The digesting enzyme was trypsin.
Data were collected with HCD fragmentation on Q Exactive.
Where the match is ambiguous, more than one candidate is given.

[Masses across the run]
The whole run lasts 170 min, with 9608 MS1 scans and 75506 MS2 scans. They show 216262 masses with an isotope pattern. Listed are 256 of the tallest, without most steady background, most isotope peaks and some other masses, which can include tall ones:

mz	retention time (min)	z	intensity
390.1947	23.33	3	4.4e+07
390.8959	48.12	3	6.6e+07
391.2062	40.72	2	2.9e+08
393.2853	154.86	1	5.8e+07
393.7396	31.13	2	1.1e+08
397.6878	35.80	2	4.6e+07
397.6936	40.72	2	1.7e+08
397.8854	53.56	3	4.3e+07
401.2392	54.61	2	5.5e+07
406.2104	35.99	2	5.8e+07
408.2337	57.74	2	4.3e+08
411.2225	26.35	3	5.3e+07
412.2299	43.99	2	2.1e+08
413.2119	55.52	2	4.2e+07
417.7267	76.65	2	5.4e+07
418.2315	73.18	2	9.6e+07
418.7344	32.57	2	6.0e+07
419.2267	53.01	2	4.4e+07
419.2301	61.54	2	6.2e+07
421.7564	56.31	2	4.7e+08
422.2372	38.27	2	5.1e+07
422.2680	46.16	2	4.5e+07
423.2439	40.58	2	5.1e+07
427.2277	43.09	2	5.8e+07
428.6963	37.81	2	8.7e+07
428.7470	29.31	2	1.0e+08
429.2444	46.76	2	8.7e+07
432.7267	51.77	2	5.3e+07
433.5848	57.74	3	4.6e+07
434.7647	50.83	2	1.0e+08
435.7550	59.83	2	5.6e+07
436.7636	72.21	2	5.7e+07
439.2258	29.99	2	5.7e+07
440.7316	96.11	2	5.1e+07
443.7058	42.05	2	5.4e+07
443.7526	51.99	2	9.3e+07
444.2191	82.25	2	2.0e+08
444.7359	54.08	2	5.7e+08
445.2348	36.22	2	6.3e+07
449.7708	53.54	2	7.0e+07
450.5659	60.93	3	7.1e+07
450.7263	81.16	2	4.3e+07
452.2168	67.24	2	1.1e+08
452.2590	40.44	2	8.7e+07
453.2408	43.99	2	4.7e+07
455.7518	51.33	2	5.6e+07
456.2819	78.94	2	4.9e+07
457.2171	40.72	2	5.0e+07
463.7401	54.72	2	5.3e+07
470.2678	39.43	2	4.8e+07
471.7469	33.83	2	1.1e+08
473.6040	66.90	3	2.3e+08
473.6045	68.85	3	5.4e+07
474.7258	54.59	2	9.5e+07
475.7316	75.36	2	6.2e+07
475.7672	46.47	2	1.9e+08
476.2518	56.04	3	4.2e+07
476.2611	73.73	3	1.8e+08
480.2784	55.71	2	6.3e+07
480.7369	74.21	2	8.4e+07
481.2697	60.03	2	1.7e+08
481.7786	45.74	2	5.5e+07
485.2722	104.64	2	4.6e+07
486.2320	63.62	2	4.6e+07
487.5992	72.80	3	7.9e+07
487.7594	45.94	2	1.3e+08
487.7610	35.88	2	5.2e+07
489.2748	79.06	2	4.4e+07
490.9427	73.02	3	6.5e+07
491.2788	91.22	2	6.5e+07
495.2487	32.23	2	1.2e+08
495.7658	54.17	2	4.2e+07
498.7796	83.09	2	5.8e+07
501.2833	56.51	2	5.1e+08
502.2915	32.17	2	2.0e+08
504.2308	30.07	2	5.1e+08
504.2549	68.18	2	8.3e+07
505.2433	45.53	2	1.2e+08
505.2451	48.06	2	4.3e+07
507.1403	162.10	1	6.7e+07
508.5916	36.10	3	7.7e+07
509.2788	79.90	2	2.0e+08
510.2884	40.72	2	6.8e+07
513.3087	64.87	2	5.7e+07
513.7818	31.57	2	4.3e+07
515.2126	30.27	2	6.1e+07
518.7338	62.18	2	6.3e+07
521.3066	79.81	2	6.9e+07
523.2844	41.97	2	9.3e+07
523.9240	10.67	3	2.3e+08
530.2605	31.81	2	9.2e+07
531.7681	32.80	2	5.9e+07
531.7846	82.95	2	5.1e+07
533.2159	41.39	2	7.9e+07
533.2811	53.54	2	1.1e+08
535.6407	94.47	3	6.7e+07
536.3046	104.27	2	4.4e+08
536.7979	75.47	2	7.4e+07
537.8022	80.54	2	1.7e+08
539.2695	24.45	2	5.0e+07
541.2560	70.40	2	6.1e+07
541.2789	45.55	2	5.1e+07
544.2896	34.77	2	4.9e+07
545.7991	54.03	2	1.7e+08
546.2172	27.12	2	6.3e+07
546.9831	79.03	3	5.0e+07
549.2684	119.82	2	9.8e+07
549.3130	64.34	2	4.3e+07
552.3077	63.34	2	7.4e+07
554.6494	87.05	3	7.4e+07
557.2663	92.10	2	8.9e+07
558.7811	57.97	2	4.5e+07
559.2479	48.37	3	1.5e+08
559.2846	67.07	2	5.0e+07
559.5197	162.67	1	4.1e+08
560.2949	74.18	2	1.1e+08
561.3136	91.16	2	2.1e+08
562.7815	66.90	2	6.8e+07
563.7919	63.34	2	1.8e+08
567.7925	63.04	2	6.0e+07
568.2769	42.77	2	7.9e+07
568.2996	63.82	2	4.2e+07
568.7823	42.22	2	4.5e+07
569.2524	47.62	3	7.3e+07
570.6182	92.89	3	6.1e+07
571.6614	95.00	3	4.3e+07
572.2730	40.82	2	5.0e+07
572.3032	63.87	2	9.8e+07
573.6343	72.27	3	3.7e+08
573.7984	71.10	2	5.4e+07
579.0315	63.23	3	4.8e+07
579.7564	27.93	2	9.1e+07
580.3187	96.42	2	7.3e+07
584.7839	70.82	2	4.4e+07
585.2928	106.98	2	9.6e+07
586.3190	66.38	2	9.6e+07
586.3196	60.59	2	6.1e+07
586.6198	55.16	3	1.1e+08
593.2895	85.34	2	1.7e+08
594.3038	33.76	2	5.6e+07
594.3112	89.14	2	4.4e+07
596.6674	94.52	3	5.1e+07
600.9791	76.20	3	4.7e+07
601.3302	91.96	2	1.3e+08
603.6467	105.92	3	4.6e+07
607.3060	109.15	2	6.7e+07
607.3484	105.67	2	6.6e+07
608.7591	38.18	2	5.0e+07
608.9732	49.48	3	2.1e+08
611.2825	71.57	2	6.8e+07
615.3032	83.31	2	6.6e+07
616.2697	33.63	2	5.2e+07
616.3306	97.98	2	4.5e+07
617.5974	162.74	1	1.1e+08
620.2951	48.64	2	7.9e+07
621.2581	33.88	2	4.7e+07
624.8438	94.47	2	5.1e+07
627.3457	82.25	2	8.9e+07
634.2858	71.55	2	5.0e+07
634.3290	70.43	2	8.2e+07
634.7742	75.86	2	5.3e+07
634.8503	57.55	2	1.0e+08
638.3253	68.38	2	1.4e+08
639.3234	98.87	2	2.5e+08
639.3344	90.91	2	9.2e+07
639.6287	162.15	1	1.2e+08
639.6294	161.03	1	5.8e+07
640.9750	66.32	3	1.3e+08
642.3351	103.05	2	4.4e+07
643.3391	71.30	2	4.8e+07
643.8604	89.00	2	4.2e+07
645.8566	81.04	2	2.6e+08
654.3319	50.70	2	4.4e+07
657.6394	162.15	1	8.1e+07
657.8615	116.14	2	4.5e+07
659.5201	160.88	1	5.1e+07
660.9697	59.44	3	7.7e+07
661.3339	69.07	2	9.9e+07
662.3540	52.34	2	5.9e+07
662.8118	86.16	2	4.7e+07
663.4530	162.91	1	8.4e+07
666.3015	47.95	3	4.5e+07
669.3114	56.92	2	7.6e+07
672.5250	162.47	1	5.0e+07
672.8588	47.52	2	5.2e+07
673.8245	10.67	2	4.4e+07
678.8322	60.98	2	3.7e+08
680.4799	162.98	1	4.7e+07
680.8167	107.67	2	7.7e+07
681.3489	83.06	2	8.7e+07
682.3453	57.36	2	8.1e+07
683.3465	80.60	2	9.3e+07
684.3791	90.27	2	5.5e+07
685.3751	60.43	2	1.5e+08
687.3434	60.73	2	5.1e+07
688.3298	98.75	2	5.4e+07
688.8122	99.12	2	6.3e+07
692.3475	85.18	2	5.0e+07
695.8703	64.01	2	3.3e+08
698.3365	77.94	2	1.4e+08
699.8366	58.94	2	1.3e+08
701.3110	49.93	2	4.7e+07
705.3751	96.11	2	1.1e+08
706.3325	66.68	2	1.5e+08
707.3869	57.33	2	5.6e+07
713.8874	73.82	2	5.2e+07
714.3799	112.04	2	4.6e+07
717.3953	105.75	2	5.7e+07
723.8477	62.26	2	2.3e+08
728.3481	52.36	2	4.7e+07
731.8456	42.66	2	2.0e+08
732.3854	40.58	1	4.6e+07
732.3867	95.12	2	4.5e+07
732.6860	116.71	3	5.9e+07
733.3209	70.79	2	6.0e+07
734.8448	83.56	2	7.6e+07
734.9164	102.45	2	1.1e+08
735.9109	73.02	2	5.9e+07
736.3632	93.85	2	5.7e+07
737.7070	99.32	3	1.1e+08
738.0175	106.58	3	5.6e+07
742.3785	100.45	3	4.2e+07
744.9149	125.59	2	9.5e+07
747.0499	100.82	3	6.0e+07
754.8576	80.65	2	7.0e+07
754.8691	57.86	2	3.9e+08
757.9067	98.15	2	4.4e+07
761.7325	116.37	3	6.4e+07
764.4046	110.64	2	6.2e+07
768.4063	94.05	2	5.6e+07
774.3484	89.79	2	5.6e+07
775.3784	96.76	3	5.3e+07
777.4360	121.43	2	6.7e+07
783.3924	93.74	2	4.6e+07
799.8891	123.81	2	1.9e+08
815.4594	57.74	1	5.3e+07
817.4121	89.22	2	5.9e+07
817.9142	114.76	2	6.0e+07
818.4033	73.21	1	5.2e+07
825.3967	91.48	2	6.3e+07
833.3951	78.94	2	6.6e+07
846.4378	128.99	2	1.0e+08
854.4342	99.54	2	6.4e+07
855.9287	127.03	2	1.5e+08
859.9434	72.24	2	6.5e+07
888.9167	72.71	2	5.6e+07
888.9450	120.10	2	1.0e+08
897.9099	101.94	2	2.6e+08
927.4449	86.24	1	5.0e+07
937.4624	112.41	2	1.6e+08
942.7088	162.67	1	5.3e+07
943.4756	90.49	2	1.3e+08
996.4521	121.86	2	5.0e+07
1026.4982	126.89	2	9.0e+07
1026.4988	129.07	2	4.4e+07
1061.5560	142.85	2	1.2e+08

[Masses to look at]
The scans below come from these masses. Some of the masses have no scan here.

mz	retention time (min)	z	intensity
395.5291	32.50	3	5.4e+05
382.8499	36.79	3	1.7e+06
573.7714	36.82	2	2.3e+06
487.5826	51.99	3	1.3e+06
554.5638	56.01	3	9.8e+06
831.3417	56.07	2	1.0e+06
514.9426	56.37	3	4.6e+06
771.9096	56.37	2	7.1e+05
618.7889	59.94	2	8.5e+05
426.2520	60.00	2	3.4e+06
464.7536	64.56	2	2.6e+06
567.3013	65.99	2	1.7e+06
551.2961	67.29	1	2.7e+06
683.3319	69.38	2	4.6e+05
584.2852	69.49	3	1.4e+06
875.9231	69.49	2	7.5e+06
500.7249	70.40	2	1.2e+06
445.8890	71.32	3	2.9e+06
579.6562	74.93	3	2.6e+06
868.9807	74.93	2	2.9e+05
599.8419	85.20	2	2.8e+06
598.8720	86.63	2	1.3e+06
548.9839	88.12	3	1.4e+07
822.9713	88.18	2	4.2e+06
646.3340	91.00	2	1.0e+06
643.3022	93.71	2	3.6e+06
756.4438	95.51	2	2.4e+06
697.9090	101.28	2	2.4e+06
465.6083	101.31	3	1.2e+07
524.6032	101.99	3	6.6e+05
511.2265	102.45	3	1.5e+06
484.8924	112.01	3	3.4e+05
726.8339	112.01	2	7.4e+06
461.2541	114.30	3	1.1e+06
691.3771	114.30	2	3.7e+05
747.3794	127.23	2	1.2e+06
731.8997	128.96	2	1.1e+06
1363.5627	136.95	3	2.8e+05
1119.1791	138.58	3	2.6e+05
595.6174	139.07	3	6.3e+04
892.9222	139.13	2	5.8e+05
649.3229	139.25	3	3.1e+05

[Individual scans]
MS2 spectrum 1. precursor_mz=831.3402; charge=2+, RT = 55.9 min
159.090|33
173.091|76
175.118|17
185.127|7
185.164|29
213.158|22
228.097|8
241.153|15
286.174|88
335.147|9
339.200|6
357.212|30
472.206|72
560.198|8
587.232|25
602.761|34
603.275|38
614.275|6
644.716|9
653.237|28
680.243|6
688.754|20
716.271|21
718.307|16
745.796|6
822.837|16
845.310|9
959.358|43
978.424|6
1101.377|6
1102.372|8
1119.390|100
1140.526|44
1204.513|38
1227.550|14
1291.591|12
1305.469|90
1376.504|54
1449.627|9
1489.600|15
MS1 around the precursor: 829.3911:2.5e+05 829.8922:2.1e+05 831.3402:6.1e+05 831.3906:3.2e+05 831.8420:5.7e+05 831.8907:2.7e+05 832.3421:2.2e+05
Fragment ions:
imm W: 159.09
b2: 173.09
y1: 175.12
internal AL: 185.13
b3: 286.17
y2: 335.15
b4-18: 339.20
b4: 357.21
y3: 472.21
y8^2+: 560.20
y4: 587.23
y9^2+: 653.24
y10-17^2+: 680.24
y10^2+: 688.75
y5: 716.27
y6: 845.31
y7: 959.36
y8-18: 1101.38
y8-17: 1102.37
y8: 1119.39
y9: 1305.47
y10: 1376.50
y11: 1489.60
Candidates, best first:
#1 TALAWC[+57.0215]NEEDHC[+57.0215]R 99%

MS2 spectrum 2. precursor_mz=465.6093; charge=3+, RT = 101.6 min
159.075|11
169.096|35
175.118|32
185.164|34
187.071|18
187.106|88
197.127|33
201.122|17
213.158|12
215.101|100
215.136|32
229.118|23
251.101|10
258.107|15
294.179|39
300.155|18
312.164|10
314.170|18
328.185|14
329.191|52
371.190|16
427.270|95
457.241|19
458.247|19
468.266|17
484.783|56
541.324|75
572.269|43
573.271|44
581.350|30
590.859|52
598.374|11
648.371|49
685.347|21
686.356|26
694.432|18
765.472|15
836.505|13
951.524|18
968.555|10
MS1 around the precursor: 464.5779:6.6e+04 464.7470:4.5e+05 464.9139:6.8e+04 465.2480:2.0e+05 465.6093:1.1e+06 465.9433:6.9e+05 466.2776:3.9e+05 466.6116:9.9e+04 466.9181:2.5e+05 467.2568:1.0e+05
Fragment ions:
internal DA-28: 159.08
y1: 175.12
internal VL-28: 185.16
internal DA: 187.07
a2: 187.11
internal LD-28: 201.12
internal VL: 213.16
b2: 215.10
internal LD: 229.12
internal DAA: 258.11
internal LDA: 300.16
y3-17: 312.16
b3: 314.17
internal DVL: 328.19
y3: 329.19
internal LDAA: 371.19
y8^2+: 427.27
y4-17: 468.27
y9^2+: 484.78
y10^2+: 541.32
y5-17: 581.35
y11^2+: 590.86
y5: 598.37
y12^2+: 648.37
y6-17: 694.43
y7-17: 765.47
y8-17: 836.51
y9-17: 951.52
y9: 968.56
Candidates, best first:
#1 VDVLDAALLRPGR 99%

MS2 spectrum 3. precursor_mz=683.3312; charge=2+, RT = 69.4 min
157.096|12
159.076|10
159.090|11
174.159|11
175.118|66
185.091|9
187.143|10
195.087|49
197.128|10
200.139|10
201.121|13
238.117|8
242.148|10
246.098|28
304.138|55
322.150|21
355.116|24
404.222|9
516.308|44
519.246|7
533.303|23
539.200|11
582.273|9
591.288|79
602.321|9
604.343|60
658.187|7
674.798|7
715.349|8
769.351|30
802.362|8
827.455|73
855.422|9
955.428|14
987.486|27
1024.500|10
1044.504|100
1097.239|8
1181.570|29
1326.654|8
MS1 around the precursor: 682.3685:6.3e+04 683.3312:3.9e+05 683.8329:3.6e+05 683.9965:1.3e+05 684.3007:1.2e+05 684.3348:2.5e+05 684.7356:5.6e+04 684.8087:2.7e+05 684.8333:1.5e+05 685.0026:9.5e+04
Fragment ions: no ion series assigned
Candidates, best first: unknown

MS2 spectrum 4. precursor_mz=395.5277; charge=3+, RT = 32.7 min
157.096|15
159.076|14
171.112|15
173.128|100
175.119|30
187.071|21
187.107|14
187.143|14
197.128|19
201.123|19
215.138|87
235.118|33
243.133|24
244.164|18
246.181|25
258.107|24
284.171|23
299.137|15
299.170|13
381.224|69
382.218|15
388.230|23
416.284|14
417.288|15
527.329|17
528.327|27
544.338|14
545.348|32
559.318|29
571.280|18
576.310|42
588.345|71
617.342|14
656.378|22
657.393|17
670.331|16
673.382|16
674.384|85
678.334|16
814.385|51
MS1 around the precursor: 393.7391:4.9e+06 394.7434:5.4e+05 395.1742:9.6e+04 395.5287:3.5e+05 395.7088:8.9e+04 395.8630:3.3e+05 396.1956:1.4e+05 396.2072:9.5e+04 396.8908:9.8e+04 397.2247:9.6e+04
Fragment ions:
b3: 258.11
y2: 284.17
y3: 381.22
y6: 670.33
y8: 814.39
Candidates, best first:
#1 AGEIGSSAMPHK 90%

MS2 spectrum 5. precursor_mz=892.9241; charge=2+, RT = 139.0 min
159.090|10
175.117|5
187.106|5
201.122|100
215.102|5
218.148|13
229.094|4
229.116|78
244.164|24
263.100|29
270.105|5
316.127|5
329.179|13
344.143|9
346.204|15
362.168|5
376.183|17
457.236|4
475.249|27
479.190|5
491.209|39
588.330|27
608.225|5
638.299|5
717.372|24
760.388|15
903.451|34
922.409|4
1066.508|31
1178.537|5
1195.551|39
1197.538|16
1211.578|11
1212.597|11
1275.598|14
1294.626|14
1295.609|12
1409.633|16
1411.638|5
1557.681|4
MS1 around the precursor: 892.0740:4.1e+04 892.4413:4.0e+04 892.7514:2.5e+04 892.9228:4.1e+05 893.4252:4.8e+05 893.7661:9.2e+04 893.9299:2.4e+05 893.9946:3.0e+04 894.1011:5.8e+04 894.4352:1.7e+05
Fragment ions:
imm W: 159.09
internal DV-28: 187.11
a2: 201.12
internal DV: 215.10
y2: 218.15
b2: 229.12
internal FD: 263.10
internal WE: 316.13
y3-17: 329.18
internal DVE: 344.14
y3: 346.20
internal FDV: 362.17
b3: 376.18
y4-18: 457.24
y4: 475.25
internal EYW: 479.19
b4: 491.21
y5: 588.33
y6: 717.37
y7: 903.45
y8: 1066.51
y9-17: 1178.54
y9: 1195.55
y10: 1294.63
y11: 1409.63
Candidates, best first:
#1 DLFDVEYWELEQAK 99%

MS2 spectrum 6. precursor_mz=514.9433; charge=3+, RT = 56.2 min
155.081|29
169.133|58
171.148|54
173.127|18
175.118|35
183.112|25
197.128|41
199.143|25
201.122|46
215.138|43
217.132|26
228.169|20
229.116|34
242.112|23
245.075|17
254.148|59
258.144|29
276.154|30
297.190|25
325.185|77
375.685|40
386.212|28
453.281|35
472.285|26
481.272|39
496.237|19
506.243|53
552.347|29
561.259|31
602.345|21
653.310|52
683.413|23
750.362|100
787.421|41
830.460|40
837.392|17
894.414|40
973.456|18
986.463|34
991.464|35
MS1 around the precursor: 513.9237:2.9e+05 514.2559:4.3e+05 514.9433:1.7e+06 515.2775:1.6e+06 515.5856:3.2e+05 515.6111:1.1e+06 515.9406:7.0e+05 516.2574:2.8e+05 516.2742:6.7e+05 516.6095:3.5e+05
Fragment ions:
b2: 228.17
internal PGS: 242.11
internal PVG: 254.15
y2-18: 258.14
y2: 276.15
internal PVGA: 325.19
y6^2+: 375.69
y9^2+: 496.24
y4: 506.24
b6: 552.35
y5: 653.31
y6: 750.36
y7: 837.39
y8: 894.41
y9-18: 973.46
y9: 991.46
Candidates, best first:
#1 VKPVGAPGSPFTEEK 99%

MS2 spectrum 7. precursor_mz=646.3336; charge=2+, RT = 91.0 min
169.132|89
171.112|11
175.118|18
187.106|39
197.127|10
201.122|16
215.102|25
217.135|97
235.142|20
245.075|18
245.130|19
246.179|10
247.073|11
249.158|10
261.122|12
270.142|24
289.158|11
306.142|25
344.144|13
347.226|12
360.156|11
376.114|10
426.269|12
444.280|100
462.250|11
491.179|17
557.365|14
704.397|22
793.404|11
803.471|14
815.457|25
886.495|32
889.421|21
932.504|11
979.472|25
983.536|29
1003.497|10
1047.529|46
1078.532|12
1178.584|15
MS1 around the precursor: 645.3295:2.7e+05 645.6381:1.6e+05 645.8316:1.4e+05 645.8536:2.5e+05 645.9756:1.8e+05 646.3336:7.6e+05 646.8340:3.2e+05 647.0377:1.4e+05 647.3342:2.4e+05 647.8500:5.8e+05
Fragment ions:
internal TV: 201.12
a2: 217.14
internal DE: 245.08
b2: 245.13
y2: 246.18
internal MD: 247.07
internal DEV: 344.14
y3: 347.23
b3: 360.16
internal MDE: 376.11
y4-18: 426.27
y4: 444.28
internal DEVM[+15.9949]: 491.18
y5: 557.37
y6: 704.40
y7: 803.47
y8: 932.50
y9-64: 983.54
y9: 1047.53
y10: 1178.58
Candidates, best first:
#1 IMDEVM[+15.9949]IPTVK 99%

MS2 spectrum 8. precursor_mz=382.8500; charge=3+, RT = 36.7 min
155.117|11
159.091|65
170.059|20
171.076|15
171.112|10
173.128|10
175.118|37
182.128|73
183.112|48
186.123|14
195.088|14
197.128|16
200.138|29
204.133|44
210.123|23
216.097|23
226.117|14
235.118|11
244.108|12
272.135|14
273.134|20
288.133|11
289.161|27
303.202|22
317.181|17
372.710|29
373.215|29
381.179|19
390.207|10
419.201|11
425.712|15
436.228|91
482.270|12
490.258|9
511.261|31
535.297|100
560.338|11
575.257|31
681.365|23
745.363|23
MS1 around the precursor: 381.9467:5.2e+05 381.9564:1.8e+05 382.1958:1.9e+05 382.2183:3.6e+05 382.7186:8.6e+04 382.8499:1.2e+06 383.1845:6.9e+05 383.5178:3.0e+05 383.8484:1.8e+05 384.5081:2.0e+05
Fragment ions:
imm W: 159.09
b2: 216.10
y5^2+: 288.13
y3-64: 317.18
y3: 381.18
y5-64: 511.26
y5: 575.26
y7-64: 681.37
y7: 745.36
Candidates, best first:
#1 TNWGIGHSM[+15.9949]K 90%

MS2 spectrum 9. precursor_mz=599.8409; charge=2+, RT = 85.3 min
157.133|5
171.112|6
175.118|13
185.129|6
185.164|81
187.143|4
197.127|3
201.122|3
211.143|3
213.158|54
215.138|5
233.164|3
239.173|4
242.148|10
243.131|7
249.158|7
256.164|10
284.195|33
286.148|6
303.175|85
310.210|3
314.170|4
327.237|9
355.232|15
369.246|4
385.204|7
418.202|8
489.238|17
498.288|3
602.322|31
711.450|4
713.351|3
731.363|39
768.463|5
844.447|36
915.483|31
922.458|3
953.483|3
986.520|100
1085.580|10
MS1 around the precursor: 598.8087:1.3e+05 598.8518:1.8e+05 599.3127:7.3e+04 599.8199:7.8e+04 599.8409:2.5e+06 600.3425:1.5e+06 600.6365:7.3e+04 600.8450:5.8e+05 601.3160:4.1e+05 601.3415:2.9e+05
Fragment ions:
internal AL-28: 157.13
internal VA: 171.11
y1: 175.12
internal AL: 185.13
a2: 185.16
b2: 213.16
internal LE-28: 215.14
internal VAA: 242.15
internal LE: 243.13
internal AAL: 256.16
b3: 284.20
y2-17: 286.15
y2: 303.18
internal ALE: 314.17
a4: 327.24
b4: 355.23
internal AALE: 385.20
y3: 418.20
y4: 489.24
y5: 602.32
y6-18: 713.35
y6: 731.36
y7: 844.45
y8: 915.48
y9: 986.52
y10: 1085.58
Candidates, best first:
#1 IVAALELADQR 99%

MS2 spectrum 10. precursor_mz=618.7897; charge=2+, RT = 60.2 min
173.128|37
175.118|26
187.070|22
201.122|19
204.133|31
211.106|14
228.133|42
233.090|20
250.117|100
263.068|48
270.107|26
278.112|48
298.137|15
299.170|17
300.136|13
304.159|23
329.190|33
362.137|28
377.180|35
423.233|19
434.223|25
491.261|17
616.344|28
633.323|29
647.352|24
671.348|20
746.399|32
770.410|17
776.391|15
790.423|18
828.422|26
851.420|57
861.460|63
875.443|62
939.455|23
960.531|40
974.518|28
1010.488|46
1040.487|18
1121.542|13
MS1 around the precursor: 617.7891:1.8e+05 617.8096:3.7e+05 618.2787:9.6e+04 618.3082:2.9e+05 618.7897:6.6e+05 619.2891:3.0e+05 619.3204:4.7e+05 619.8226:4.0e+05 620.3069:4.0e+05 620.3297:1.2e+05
Fragment ions:
y1: 175.12
b2: 263.07
b3-64: 298.14
y2: 304.16
b3: 362.14
y5: 633.32
y6: 746.40
y7: 875.44
y8: 974.52
Candidates, best first:
#1 M[+15.9949]DVELTVEER 99%

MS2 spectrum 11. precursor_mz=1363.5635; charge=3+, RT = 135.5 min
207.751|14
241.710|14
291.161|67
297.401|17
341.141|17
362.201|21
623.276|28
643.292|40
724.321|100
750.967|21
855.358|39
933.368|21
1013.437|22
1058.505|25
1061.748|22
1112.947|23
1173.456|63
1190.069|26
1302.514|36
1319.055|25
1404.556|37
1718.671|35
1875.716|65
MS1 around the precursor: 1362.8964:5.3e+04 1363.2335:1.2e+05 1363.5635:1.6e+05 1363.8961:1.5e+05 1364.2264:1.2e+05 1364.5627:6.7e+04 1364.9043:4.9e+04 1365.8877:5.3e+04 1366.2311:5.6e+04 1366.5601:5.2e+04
Fragment ions: no ion series assigned
Candidates, best first: no peptide assigned

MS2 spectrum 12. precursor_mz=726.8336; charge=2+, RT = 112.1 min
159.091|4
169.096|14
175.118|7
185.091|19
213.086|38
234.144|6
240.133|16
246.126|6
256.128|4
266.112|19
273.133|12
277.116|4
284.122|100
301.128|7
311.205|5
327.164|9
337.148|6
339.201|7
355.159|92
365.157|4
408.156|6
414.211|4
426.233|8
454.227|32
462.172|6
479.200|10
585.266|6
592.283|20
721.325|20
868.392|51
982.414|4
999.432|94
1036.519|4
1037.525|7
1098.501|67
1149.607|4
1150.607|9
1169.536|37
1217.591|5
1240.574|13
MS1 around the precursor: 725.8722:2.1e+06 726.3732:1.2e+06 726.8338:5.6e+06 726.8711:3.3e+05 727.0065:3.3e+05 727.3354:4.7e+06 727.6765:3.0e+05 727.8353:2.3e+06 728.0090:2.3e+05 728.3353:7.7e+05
Fragment ions:
internal PA: 169.10
y1: 175.12
a2: 185.09
b2: 213.09
internal PAA: 240.13
a3: 256.13
b3-18: 266.11
internal FE: 277.12
b3: 284.12
a4: 327.16
b4-18: 337.15
internal PAAV: 339.20
b4: 355.16
a5: 426.23
b5: 454.23
y10^2+: 585.27
y8-17: 982.41
y8: 999.43
y9: 1098.50
y10: 1169.54
y11: 1240.57
Candidates, best first:
#1 DPAAVM[+15.9949]FEINACR 90%

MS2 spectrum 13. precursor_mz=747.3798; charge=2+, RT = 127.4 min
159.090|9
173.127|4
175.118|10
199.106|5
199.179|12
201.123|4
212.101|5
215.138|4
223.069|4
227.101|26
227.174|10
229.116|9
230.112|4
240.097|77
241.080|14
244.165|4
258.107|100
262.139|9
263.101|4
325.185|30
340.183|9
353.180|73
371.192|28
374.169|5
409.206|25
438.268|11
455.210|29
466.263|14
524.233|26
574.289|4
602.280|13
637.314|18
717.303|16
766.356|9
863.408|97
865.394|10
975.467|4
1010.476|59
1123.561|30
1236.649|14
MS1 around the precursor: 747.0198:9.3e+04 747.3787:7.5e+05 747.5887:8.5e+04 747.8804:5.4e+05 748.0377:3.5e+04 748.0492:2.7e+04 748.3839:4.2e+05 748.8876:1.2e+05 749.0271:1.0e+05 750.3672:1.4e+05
Fragment ions:
internal PE-28: 199.11
internal II-28: 199.18
internal ID-28: 201.12
internal PE: 227.10
internal II: 227.17
internal ID: 229.12
a2: 230.11
b2-18: 240.10
b2-17: 241.08
b2: 258.11
y2: 262.14
internal DF: 263.10
internal PEI: 340.18
b3-18: 353.18
b3: 371.19
internal FPE: 374.17
y3: 409.21
internal PEID: 455.21
b4-18: 466.26
y4: 524.23
internal PEIDF: 602.28
y5: 637.31
internal PEIDFD: 717.30
y6: 766.36
y7: 863.41
y8: 1010.48
y9: 1123.56
y10: 1236.65
Candidates, best first:
#1 EQIIFPEIDFDK 99%

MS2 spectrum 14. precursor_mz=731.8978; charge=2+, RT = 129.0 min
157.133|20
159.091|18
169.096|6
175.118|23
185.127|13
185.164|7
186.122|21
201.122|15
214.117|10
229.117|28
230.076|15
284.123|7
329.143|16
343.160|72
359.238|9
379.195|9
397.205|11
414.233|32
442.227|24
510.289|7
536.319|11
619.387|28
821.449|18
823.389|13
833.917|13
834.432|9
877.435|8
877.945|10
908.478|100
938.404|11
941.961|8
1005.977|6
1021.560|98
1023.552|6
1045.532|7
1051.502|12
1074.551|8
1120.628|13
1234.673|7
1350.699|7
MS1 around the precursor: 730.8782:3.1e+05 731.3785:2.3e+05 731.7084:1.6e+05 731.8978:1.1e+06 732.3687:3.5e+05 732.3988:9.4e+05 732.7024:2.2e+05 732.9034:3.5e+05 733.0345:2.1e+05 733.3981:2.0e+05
Fragment ions: no ion series assigned
Candidates, best first: no confident match

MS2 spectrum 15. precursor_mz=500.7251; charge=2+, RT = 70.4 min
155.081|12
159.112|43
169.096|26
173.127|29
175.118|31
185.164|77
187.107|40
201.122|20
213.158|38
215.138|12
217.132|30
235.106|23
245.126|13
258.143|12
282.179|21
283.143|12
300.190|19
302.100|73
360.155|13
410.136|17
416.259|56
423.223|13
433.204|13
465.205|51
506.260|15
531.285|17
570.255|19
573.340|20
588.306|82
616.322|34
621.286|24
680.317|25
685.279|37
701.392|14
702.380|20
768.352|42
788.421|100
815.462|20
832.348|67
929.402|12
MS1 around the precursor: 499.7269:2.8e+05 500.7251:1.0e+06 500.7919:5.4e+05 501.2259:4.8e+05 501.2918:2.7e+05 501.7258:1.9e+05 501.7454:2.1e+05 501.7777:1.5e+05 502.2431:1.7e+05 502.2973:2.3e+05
Fragment ions:
b2: 169.10
y2-18: 258.14
y3: 423.22
y7-64^2+: 433.20
y7^2+: 465.21
y4-64: 506.26
y4: 570.26
y5-64: 621.29
y5: 685.28
y6-64: 768.35
y6: 832.35
y7: 929.40
Candidates, best first:
#1 APFDM[+15.9949]FEK 99%

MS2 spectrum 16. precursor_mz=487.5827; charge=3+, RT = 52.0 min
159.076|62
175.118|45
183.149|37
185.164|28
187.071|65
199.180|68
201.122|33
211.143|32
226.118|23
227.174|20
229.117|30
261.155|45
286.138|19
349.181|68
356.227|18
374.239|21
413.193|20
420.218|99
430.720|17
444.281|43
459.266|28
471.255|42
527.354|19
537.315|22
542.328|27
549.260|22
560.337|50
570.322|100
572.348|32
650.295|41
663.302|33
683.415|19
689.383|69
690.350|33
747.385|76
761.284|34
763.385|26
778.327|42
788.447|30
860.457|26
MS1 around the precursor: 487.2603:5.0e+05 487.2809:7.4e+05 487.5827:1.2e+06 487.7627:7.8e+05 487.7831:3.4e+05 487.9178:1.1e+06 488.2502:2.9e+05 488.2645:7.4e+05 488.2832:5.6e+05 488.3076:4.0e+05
Fragment ions:
y1: 175.12
b3-17: 226.12
internal GID: 286.14
y3: 349.18
b4: 356.23
y4: 420.22
b5: 471.26
a6: 542.33
y5: 549.26
b6: 570.32
y6: 663.30
y7: 778.33
Candidates, best first:
#1 KGGIDVIDNEASSR 99%

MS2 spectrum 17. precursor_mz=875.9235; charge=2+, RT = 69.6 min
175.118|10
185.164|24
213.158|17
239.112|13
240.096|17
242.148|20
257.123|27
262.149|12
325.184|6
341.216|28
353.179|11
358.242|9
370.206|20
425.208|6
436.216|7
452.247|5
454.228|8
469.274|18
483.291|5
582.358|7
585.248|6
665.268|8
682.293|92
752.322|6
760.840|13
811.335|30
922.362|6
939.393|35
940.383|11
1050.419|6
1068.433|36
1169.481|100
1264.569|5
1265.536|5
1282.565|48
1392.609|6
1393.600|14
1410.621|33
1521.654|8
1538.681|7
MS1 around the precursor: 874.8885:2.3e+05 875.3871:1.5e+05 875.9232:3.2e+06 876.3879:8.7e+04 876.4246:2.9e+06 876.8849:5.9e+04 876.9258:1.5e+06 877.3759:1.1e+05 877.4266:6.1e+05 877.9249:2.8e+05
Fragment ions:
y1: 175.12
a2: 185.16
b2: 213.16
internal LQ: 242.15
internal QQ: 257.12
y2: 262.15
b3: 341.22
internal LQQ: 370.21
y3: 425.21
b4-17: 452.25
b4: 469.27
internal LQQL: 483.29
b5: 582.36
y5-17: 665.27
y5: 682.29
y12-18^2+: 760.84
y6: 811.34
y7-17: 922.36
y7: 939.39
y8-18: 1050.42
y8: 1068.43
y9: 1169.48
y10-17: 1265.54
y10: 1282.57
y11-18: 1392.61
y11-17: 1393.60
y11: 1410.62
y12-17: 1521.65
y12: 1538.68
Candidates, best first:
#1 VLQQLTEQEPC[+57.0215]YSR 99%

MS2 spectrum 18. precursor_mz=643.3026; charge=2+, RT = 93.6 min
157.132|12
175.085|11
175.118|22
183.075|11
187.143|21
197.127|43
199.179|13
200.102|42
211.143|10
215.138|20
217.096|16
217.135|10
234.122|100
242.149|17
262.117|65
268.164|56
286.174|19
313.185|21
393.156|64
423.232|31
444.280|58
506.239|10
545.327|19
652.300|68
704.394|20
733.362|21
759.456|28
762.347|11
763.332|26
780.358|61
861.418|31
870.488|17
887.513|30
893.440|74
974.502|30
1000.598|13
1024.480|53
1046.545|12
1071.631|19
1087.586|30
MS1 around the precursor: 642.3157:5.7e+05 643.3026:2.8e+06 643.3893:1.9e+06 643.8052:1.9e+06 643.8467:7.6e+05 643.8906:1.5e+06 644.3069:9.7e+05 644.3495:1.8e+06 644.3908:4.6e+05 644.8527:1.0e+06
Fragment ions:
y1: 175.12
a2: 234.12
internal IQ: 242.15
b2: 262.12
b3: 393.16
y3: 423.23
b4: 506.24
y6: 652.30
y7-18: 762.35
y7-17: 763.33
y7: 780.36
y8: 893.44
y9: 1024.48
Candidates, best first:
#1 NFMIQGGDFTR 99%

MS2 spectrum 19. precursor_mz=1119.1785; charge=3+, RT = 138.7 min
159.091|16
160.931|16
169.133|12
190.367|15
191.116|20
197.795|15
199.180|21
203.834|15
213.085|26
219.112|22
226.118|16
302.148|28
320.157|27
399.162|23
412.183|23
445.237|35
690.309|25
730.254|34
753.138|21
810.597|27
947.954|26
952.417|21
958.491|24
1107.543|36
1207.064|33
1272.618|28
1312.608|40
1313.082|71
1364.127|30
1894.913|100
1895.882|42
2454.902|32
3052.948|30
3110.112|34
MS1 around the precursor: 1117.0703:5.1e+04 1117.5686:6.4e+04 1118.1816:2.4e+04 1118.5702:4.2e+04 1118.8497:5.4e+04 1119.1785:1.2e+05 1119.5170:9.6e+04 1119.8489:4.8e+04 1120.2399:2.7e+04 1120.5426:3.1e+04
Fragment ions: no ion series assigned
Candidates, best first: not identified

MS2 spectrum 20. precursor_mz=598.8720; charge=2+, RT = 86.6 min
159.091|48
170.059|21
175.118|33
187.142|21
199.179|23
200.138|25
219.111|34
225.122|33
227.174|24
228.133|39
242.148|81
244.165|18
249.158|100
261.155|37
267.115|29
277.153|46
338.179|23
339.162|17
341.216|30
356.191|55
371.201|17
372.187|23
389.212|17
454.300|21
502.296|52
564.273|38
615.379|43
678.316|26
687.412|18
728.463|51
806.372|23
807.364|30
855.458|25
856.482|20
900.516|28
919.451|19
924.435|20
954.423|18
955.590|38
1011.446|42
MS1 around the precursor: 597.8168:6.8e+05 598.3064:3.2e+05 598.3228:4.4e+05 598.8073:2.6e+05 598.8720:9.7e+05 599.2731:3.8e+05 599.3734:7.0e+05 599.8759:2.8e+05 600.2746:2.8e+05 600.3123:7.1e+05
Fragment ions:
b2-17: 225.12
b2: 242.15
y2: 261.16
b3-18: 338.18
b3-17: 339.16
internal NII: 341.22
b3: 356.19
y3-18: 371.20
y3-17: 372.19
y3: 389.21
internal NIII: 454.30
y4: 502.30
y5: 615.38
y6: 728.46
y8: 955.59
Candidates, best first:
#1 LQNIIILQNK 99%

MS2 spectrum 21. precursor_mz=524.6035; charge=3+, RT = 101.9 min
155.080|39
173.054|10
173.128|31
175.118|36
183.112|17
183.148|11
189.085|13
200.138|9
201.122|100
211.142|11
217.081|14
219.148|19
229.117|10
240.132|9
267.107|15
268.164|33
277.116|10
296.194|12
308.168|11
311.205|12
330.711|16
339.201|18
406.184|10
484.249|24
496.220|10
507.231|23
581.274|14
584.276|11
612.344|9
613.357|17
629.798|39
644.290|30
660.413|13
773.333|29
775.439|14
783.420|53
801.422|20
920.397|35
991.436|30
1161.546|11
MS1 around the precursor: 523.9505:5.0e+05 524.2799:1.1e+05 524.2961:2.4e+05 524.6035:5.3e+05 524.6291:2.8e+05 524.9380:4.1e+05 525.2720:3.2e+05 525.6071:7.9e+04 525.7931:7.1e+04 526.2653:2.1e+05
Fragment ions:
internal PG: 155.08
a2: 173.13
y1: 175.12
b2-18: 183.11
internal LP-28: 183.15
b2: 201.12
internal LP: 211.14
internal EH: 267.11
internal LPG: 268.16
internal FE: 277.12
b3-18: 296.19
internal PGLA: 339.20
y3: 406.18
y8^2+: 496.22
y4: 507.23
y10^2+: 581.27
y11^2+: 629.80
y5: 644.29
y6: 773.33
y7: 920.40
y8: 991.44
y10: 1161.55
Candidates, best first:
#1 ISLPGLAFEHTAC[+57.0215]R 50%
#2 LSLPGLAFEHTAC[+57.0215]R 50%
The sequence fits with Ile and with Leu.

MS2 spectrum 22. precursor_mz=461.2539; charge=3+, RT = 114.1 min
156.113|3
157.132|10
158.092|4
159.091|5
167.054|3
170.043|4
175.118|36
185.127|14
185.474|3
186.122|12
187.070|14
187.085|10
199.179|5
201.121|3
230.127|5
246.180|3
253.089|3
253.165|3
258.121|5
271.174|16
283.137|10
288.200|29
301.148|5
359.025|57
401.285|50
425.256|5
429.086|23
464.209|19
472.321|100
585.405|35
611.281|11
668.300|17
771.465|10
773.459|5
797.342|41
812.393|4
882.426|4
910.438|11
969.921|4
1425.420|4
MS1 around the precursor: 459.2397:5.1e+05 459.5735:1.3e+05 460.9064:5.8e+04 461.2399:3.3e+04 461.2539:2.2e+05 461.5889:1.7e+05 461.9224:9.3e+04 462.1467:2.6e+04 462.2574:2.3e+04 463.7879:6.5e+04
Fragment ions:
internal LA-28: 157.13
y1-17: 158.09
y1: 175.12
internal LA: 185.13
b2: 186.12
internal GE: 187.07
y2-17: 271.17
b3-18: 283.14
y2: 288.20
b3: 301.15
y3: 401.29
b4: 464.21
y4: 472.32
y5: 585.41
b5: 611.28
b6: 668.30
y7: 771.47
b7: 797.34
Candidates, best first:
#1 KGDYFGELALIR 99%

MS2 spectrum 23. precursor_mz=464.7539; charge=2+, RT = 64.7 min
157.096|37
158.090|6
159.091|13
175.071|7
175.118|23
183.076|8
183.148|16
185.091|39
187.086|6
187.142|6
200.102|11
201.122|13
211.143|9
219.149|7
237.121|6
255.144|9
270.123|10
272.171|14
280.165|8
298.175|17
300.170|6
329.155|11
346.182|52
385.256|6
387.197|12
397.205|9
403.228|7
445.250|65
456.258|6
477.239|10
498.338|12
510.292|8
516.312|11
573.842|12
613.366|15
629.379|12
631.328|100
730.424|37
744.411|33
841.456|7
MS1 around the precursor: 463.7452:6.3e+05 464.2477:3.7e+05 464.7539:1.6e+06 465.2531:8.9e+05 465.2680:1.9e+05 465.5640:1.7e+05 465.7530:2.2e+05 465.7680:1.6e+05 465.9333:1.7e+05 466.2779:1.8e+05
Fragment ions:
a2: 157.10
y1-17: 158.09
imm W: 159.09
y1: 175.12
internal PI-28: 183.15
b2: 185.09
internal PI: 211.14
b3-18: 280.17
b3: 298.18
internal IW: 300.17
y4-17: 329.16
y4: 346.18
y5: 445.25
internal IWVG: 456.26
y6: 631.33
y7: 744.41
Candidates, best first:
#1 SPIWVGGGR 99%

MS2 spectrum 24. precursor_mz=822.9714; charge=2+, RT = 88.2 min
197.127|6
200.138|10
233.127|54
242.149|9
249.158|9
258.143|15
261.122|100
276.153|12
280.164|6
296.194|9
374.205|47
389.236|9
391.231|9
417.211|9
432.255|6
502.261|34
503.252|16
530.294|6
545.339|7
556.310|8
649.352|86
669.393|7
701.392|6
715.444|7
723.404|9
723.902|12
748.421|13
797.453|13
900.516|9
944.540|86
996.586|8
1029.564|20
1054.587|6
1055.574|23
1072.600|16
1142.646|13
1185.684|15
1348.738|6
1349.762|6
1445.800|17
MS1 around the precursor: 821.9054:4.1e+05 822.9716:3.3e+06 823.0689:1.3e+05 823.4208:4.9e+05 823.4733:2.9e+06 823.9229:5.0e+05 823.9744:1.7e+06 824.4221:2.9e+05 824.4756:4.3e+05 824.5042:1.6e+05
Fragment ions:
internal PV: 197.13
b2: 200.14
internal PY-28: 233.13
internal IQ: 242.15
y2-18: 258.14
internal PY: 261.12
y2: 276.15
b3-17: 280.16
internal PVV: 296.19
internal PYI: 374.21
y3: 389.24
internal PYIQ: 502.26
internal PYIE: 503.25
b5-17: 556.31
y5: 649.35
internal PVVPYI: 669.39
b6: 701.39
y12^2+: 723.40
y12^2+ isotope: 723.90
y6: 748.42
y8: 944.54
b9: 996.59
y9-18: 1054.59
y9-17: 1055.57
y9: 1072.60
y10: 1185.68
y11: 1348.74
y12: 1445.80
Candidates, best first:
#1 AKPYIQPVVPYIEK 99%

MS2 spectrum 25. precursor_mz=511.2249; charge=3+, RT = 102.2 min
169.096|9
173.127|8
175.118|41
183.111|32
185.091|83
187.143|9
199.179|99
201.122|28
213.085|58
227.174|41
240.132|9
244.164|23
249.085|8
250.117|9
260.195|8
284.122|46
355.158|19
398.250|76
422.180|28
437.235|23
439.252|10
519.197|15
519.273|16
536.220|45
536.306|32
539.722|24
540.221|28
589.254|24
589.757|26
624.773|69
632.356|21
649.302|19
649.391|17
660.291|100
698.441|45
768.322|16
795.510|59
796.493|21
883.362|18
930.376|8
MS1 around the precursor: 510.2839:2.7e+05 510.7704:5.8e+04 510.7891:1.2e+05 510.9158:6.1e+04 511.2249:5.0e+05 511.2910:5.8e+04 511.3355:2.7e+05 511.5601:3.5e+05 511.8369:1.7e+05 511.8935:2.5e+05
Fragment ions:
y1: 175.12
a2: 185.09
b2: 213.09
internal PAA: 240.13
b3: 284.12
b4: 355.16
y8^2+: 539.72
y8^2+ isotope: 540.22
y9^2+: 589.25
y9^2+ isotope: 589.76
y10^2+: 624.77
y11^2+: 660.29
Candidates, best first:
#1 DPAAVM[+15.9949]FEINAC[+57.0215]R and a sodium ion in place of a proton (+21.982 Da), position not fixed by the fragments 25%

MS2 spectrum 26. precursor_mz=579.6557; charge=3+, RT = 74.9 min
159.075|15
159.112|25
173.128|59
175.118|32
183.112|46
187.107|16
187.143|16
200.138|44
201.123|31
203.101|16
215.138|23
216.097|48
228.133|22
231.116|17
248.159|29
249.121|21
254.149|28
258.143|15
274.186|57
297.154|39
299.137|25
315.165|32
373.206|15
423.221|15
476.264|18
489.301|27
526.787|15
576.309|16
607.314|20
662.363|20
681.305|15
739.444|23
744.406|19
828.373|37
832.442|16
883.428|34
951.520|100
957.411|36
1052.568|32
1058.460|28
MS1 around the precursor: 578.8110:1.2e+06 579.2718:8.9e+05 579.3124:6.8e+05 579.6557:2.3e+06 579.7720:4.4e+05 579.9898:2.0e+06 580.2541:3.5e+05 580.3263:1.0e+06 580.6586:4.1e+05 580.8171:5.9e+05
Fragment ions:
a2: 159.11
b2: 187.11
y2: 248.16
internal VGT: 258.14
b3-18: 297.15
b3: 315.17
internal GTLT: 373.21
y8^2+: 476.26
y4: 489.30
y9^2+: 526.79
internal PDHII: 576.31
y12^2+: 662.36
y6: 739.44
y8: 951.52
y9: 1052.57
Candidates, best first:
#1 VSQVGTLTPDHIIQTK 99%

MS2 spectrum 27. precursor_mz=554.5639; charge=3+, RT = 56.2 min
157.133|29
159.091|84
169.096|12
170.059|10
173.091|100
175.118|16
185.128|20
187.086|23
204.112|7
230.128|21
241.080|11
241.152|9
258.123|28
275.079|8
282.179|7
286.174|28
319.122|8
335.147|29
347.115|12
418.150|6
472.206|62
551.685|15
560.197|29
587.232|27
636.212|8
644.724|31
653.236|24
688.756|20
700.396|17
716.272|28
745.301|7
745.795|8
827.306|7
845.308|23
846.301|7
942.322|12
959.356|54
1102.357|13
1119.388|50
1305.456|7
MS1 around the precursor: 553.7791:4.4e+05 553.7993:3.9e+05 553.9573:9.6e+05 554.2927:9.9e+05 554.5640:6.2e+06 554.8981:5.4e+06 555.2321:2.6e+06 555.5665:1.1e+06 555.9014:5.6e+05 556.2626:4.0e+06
The same neutral mass as scan 1, in a different charge state and at about the same time. The peaks in common include scan 1's y5, y6, y7, y8, y8^2+, y9, y9^2+ and y10^2+.
Fragment ions:
internal AL-28: 157.13
imm W: 159.09
b2: 173.09
y1: 175.12
internal AL: 185.13
internal AW-28: 230.13
internal AW: 258.12
internal C[+57.0215]N: 275.08
b3: 286.17
internal WC[+57.0215]-28: 319.12
y2: 335.15
internal WC[+57.0215]: 347.12
internal AWC[+57.0215]: 418.15
y3: 472.21
y8-17^2+: 551.69
y8^2+: 560.20
y4: 587.23
y9-17^2+: 644.72
y9^2+: 653.24
y10^2+: 688.76
y5: 716.27
y11^2+: 745.30
y6-18: 827.31
y6: 845.31
y7: 959.36
y8-17: 1102.36
y8: 1119.39
y9: 1305.46
Candidates, best first:
#1 TALAWC[+57.0215]NEEDHC[+57.0215]R 99%

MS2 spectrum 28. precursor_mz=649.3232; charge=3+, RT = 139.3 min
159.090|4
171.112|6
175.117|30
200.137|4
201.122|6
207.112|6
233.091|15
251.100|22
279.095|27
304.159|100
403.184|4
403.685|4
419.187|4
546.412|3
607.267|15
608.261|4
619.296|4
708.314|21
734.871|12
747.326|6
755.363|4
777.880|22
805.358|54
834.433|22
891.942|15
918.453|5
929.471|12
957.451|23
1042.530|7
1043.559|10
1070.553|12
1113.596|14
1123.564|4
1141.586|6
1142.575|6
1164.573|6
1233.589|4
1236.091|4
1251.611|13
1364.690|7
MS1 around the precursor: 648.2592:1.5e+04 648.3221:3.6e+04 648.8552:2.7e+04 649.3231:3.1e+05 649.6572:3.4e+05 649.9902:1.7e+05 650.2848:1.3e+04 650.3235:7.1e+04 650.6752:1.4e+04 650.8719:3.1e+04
Fragment ions: no ion series assigned
Candidates, best first: no peptide assigned

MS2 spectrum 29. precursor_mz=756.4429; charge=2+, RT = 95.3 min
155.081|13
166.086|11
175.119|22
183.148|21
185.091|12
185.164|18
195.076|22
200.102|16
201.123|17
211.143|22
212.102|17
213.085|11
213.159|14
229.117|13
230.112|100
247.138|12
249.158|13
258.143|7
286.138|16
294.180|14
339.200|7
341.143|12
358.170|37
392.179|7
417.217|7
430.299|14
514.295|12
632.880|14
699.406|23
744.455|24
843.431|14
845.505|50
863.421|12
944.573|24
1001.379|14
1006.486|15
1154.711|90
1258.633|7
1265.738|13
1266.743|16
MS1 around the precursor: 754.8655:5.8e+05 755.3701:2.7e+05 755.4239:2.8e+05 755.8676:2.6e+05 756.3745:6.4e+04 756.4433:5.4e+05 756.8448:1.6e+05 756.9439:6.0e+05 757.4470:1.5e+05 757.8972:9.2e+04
Fragment ions:
internal PI-28: 183.15
internal IV-28: 185.16
internal VT: 201.12
internal PI: 211.14
b2-18: 212.10
b2-17: 213.09
internal IV: 213.16
b2: 230.11
internal VTG: 258.14
internal QPI: 339.20
b3-17: 341.14
b3: 358.17
y4: 430.30
y13-18^2+: 632.88
y8: 744.46
y9: 845.51
y10: 944.57
y12: 1154.71
y13-17: 1265.74
y13-17 isotope: 1266.74
Candidates, best first:
#1 TQQPIVTGTGVLGIK 90%

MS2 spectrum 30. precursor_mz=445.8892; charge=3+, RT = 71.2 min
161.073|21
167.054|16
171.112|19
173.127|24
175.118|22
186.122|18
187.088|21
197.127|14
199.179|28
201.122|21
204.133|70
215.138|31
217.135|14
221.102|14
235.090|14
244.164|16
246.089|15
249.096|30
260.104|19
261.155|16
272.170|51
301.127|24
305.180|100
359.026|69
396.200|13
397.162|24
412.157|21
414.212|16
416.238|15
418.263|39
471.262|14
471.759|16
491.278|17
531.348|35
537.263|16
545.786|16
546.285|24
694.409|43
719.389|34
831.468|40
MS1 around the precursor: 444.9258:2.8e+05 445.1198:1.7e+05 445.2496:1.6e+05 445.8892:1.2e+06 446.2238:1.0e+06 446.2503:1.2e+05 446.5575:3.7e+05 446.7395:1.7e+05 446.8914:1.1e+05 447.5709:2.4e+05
Fragment ions:
y2-18: 186.12
y4-17^2+: 201.12
y2: 204.13
b3: 246.09
y3: 305.18
internal MQH: 397.16
internal HYL: 414.21
y7^2+: 416.24
y4: 418.26
y8-18^2+: 471.26
y5: 531.35
y9^2+: 545.79
y6: 694.41
y7: 831.47
Candidates, best first:
#1 GGMMQHYLLTGK 99%

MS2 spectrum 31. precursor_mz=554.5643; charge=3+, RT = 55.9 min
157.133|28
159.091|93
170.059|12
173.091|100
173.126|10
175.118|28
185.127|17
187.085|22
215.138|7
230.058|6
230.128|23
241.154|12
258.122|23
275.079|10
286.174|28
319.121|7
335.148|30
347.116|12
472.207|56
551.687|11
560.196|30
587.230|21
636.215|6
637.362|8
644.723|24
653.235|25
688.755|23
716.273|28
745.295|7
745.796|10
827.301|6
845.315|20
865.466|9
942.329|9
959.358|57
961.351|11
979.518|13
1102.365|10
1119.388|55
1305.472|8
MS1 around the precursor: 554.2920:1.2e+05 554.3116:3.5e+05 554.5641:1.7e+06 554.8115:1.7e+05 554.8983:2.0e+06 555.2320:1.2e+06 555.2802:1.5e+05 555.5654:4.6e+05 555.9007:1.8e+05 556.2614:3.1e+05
The same precursor as scan 27 and at about the same time. Recurring here: scan 27's y6, y7, y8, y8^2+, y9, y9^2+, y10^2+ and y11^2+.
Fragment ions:
internal AL-28: 157.13
imm W: 159.09
b2: 173.09
y1: 175.12
internal AL: 185.13
internal AW-28: 230.13
internal AW: 258.12
internal C[+57.0215]N: 275.08
b3: 286.17
internal WC[+57.0215]-28: 319.12
y2: 335.15
internal WC[+57.0215]: 347.12
y3: 472.21
y8-17^2+: 551.69
y8^2+: 560.20
y4: 587.23
y9-17^2+: 644.72
y9^2+: 653.24
y10^2+: 688.76
y5: 716.27
y11^2+: 745.30
y11^2+ isotope: 745.80
y6-18: 827.30
y6: 845.32
y7-17: 942.33
y7: 959.36
y8-17: 1102.37
y8: 1119.39
y9: 1305.47
Candidates, best first:
#1 TALAWC[+57.0215]NEEDHC[+57.0215]R 99%

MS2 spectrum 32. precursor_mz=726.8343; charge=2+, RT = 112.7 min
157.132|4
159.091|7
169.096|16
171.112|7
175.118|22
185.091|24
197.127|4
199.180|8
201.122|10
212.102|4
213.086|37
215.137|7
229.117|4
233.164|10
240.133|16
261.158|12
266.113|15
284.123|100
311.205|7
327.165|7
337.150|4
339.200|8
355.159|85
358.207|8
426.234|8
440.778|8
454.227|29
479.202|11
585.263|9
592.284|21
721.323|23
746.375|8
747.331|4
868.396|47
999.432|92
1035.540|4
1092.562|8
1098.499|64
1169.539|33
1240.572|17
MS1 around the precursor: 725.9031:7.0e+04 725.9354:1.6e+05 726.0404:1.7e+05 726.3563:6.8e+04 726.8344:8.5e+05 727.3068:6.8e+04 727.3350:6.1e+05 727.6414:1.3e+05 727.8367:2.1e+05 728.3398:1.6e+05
Same precursor as scan 12. Shared peaks include scan 12's b3, b4, b5, y1, y8, y9, y10 and y11.
Fragment ions:
internal PA: 169.10
internal AV: 171.11
y1: 175.12
a2: 185.09
b2: 213.09
internal PAA: 240.13
b3-18: 266.11
b3: 284.12
a4: 327.17
b4-18: 337.15
internal PAAV: 339.20
b4: 355.16
a5: 426.23
b5: 454.23
y8: 999.43
y9: 1098.50
y10: 1169.54
y11: 1240.57
Candidates, best first:
#1 DPAAVM[+15.9949]FEINACR 90%

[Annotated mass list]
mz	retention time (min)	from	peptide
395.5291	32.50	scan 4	AGEIGSSAMPHK
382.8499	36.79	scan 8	TNWGIGHSM[+15.9949]K
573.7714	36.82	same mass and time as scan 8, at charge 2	TNWGIGHSM[+15.9949]K
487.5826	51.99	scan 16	KGGIDVIDNEASSR
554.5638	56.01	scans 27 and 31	TALAWC[+57.0215]NEEDHC[+57.0215]R
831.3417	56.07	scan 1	TALAWC[+57.0215]NEEDHC[+57.0215]R
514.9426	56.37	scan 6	VKPVGAPGSPFTEEK
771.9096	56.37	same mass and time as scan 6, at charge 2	VKPVGAPGSPFTEEK
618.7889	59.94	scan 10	M[+15.9949]DVELTVEER
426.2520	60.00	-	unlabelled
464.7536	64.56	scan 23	SPIWVGGGR
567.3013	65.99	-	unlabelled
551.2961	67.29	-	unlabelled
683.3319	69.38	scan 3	unlabelled
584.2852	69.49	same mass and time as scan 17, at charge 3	VLQQLTEQEPC[+57.0215]YSR
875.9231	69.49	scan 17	VLQQLTEQEPC[+57.0215]YSR
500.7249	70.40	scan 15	APFDM[+15.9949]FEK
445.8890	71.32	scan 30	GGMMQHYLLTGK
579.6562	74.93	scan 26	VSQVGTLTPDHIIQTK
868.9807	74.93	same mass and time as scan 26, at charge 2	VSQVGTLTPDHIIQTK
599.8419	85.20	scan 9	IVAALELADQR
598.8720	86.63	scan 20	LQNIIILQNK
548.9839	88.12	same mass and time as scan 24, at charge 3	AKPYIQPVVPYIEK
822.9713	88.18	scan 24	AKPYIQPVVPYIEK
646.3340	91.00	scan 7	IMDEVM[+15.9949]IPTVK
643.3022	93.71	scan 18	NFMIQGGDFTR
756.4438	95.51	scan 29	TQQPIVTGTGVLGIK
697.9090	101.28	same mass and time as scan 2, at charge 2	VDVLDAALLRPGR
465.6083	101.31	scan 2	VDVLDAALLRPGR
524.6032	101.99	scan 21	ISLPGLAFEHTAC[+57.0215]R (I or L uncertain)
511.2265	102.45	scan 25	DPAAVM[+15.9949]FEINAC[+57.0215]R with a sodium ion in place of a proton (+21.982 Da) (unlocalised) (only a guess)
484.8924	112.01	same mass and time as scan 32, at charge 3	DPAAVM[+15.9949]FEINACR
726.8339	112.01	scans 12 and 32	DPAAVM[+15.9949]FEINACR
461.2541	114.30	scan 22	KGDYFGELALIR
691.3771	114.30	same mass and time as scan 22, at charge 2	KGDYFGELALIR
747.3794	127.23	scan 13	EQIIFPEIDFDK
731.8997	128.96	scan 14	unlabelled
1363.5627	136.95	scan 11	unlabelled
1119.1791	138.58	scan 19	unlabelled
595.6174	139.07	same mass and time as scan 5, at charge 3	DLFDVEYWELEQAK
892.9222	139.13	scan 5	DLFDVEYWELEQAK
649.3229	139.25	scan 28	unlabelled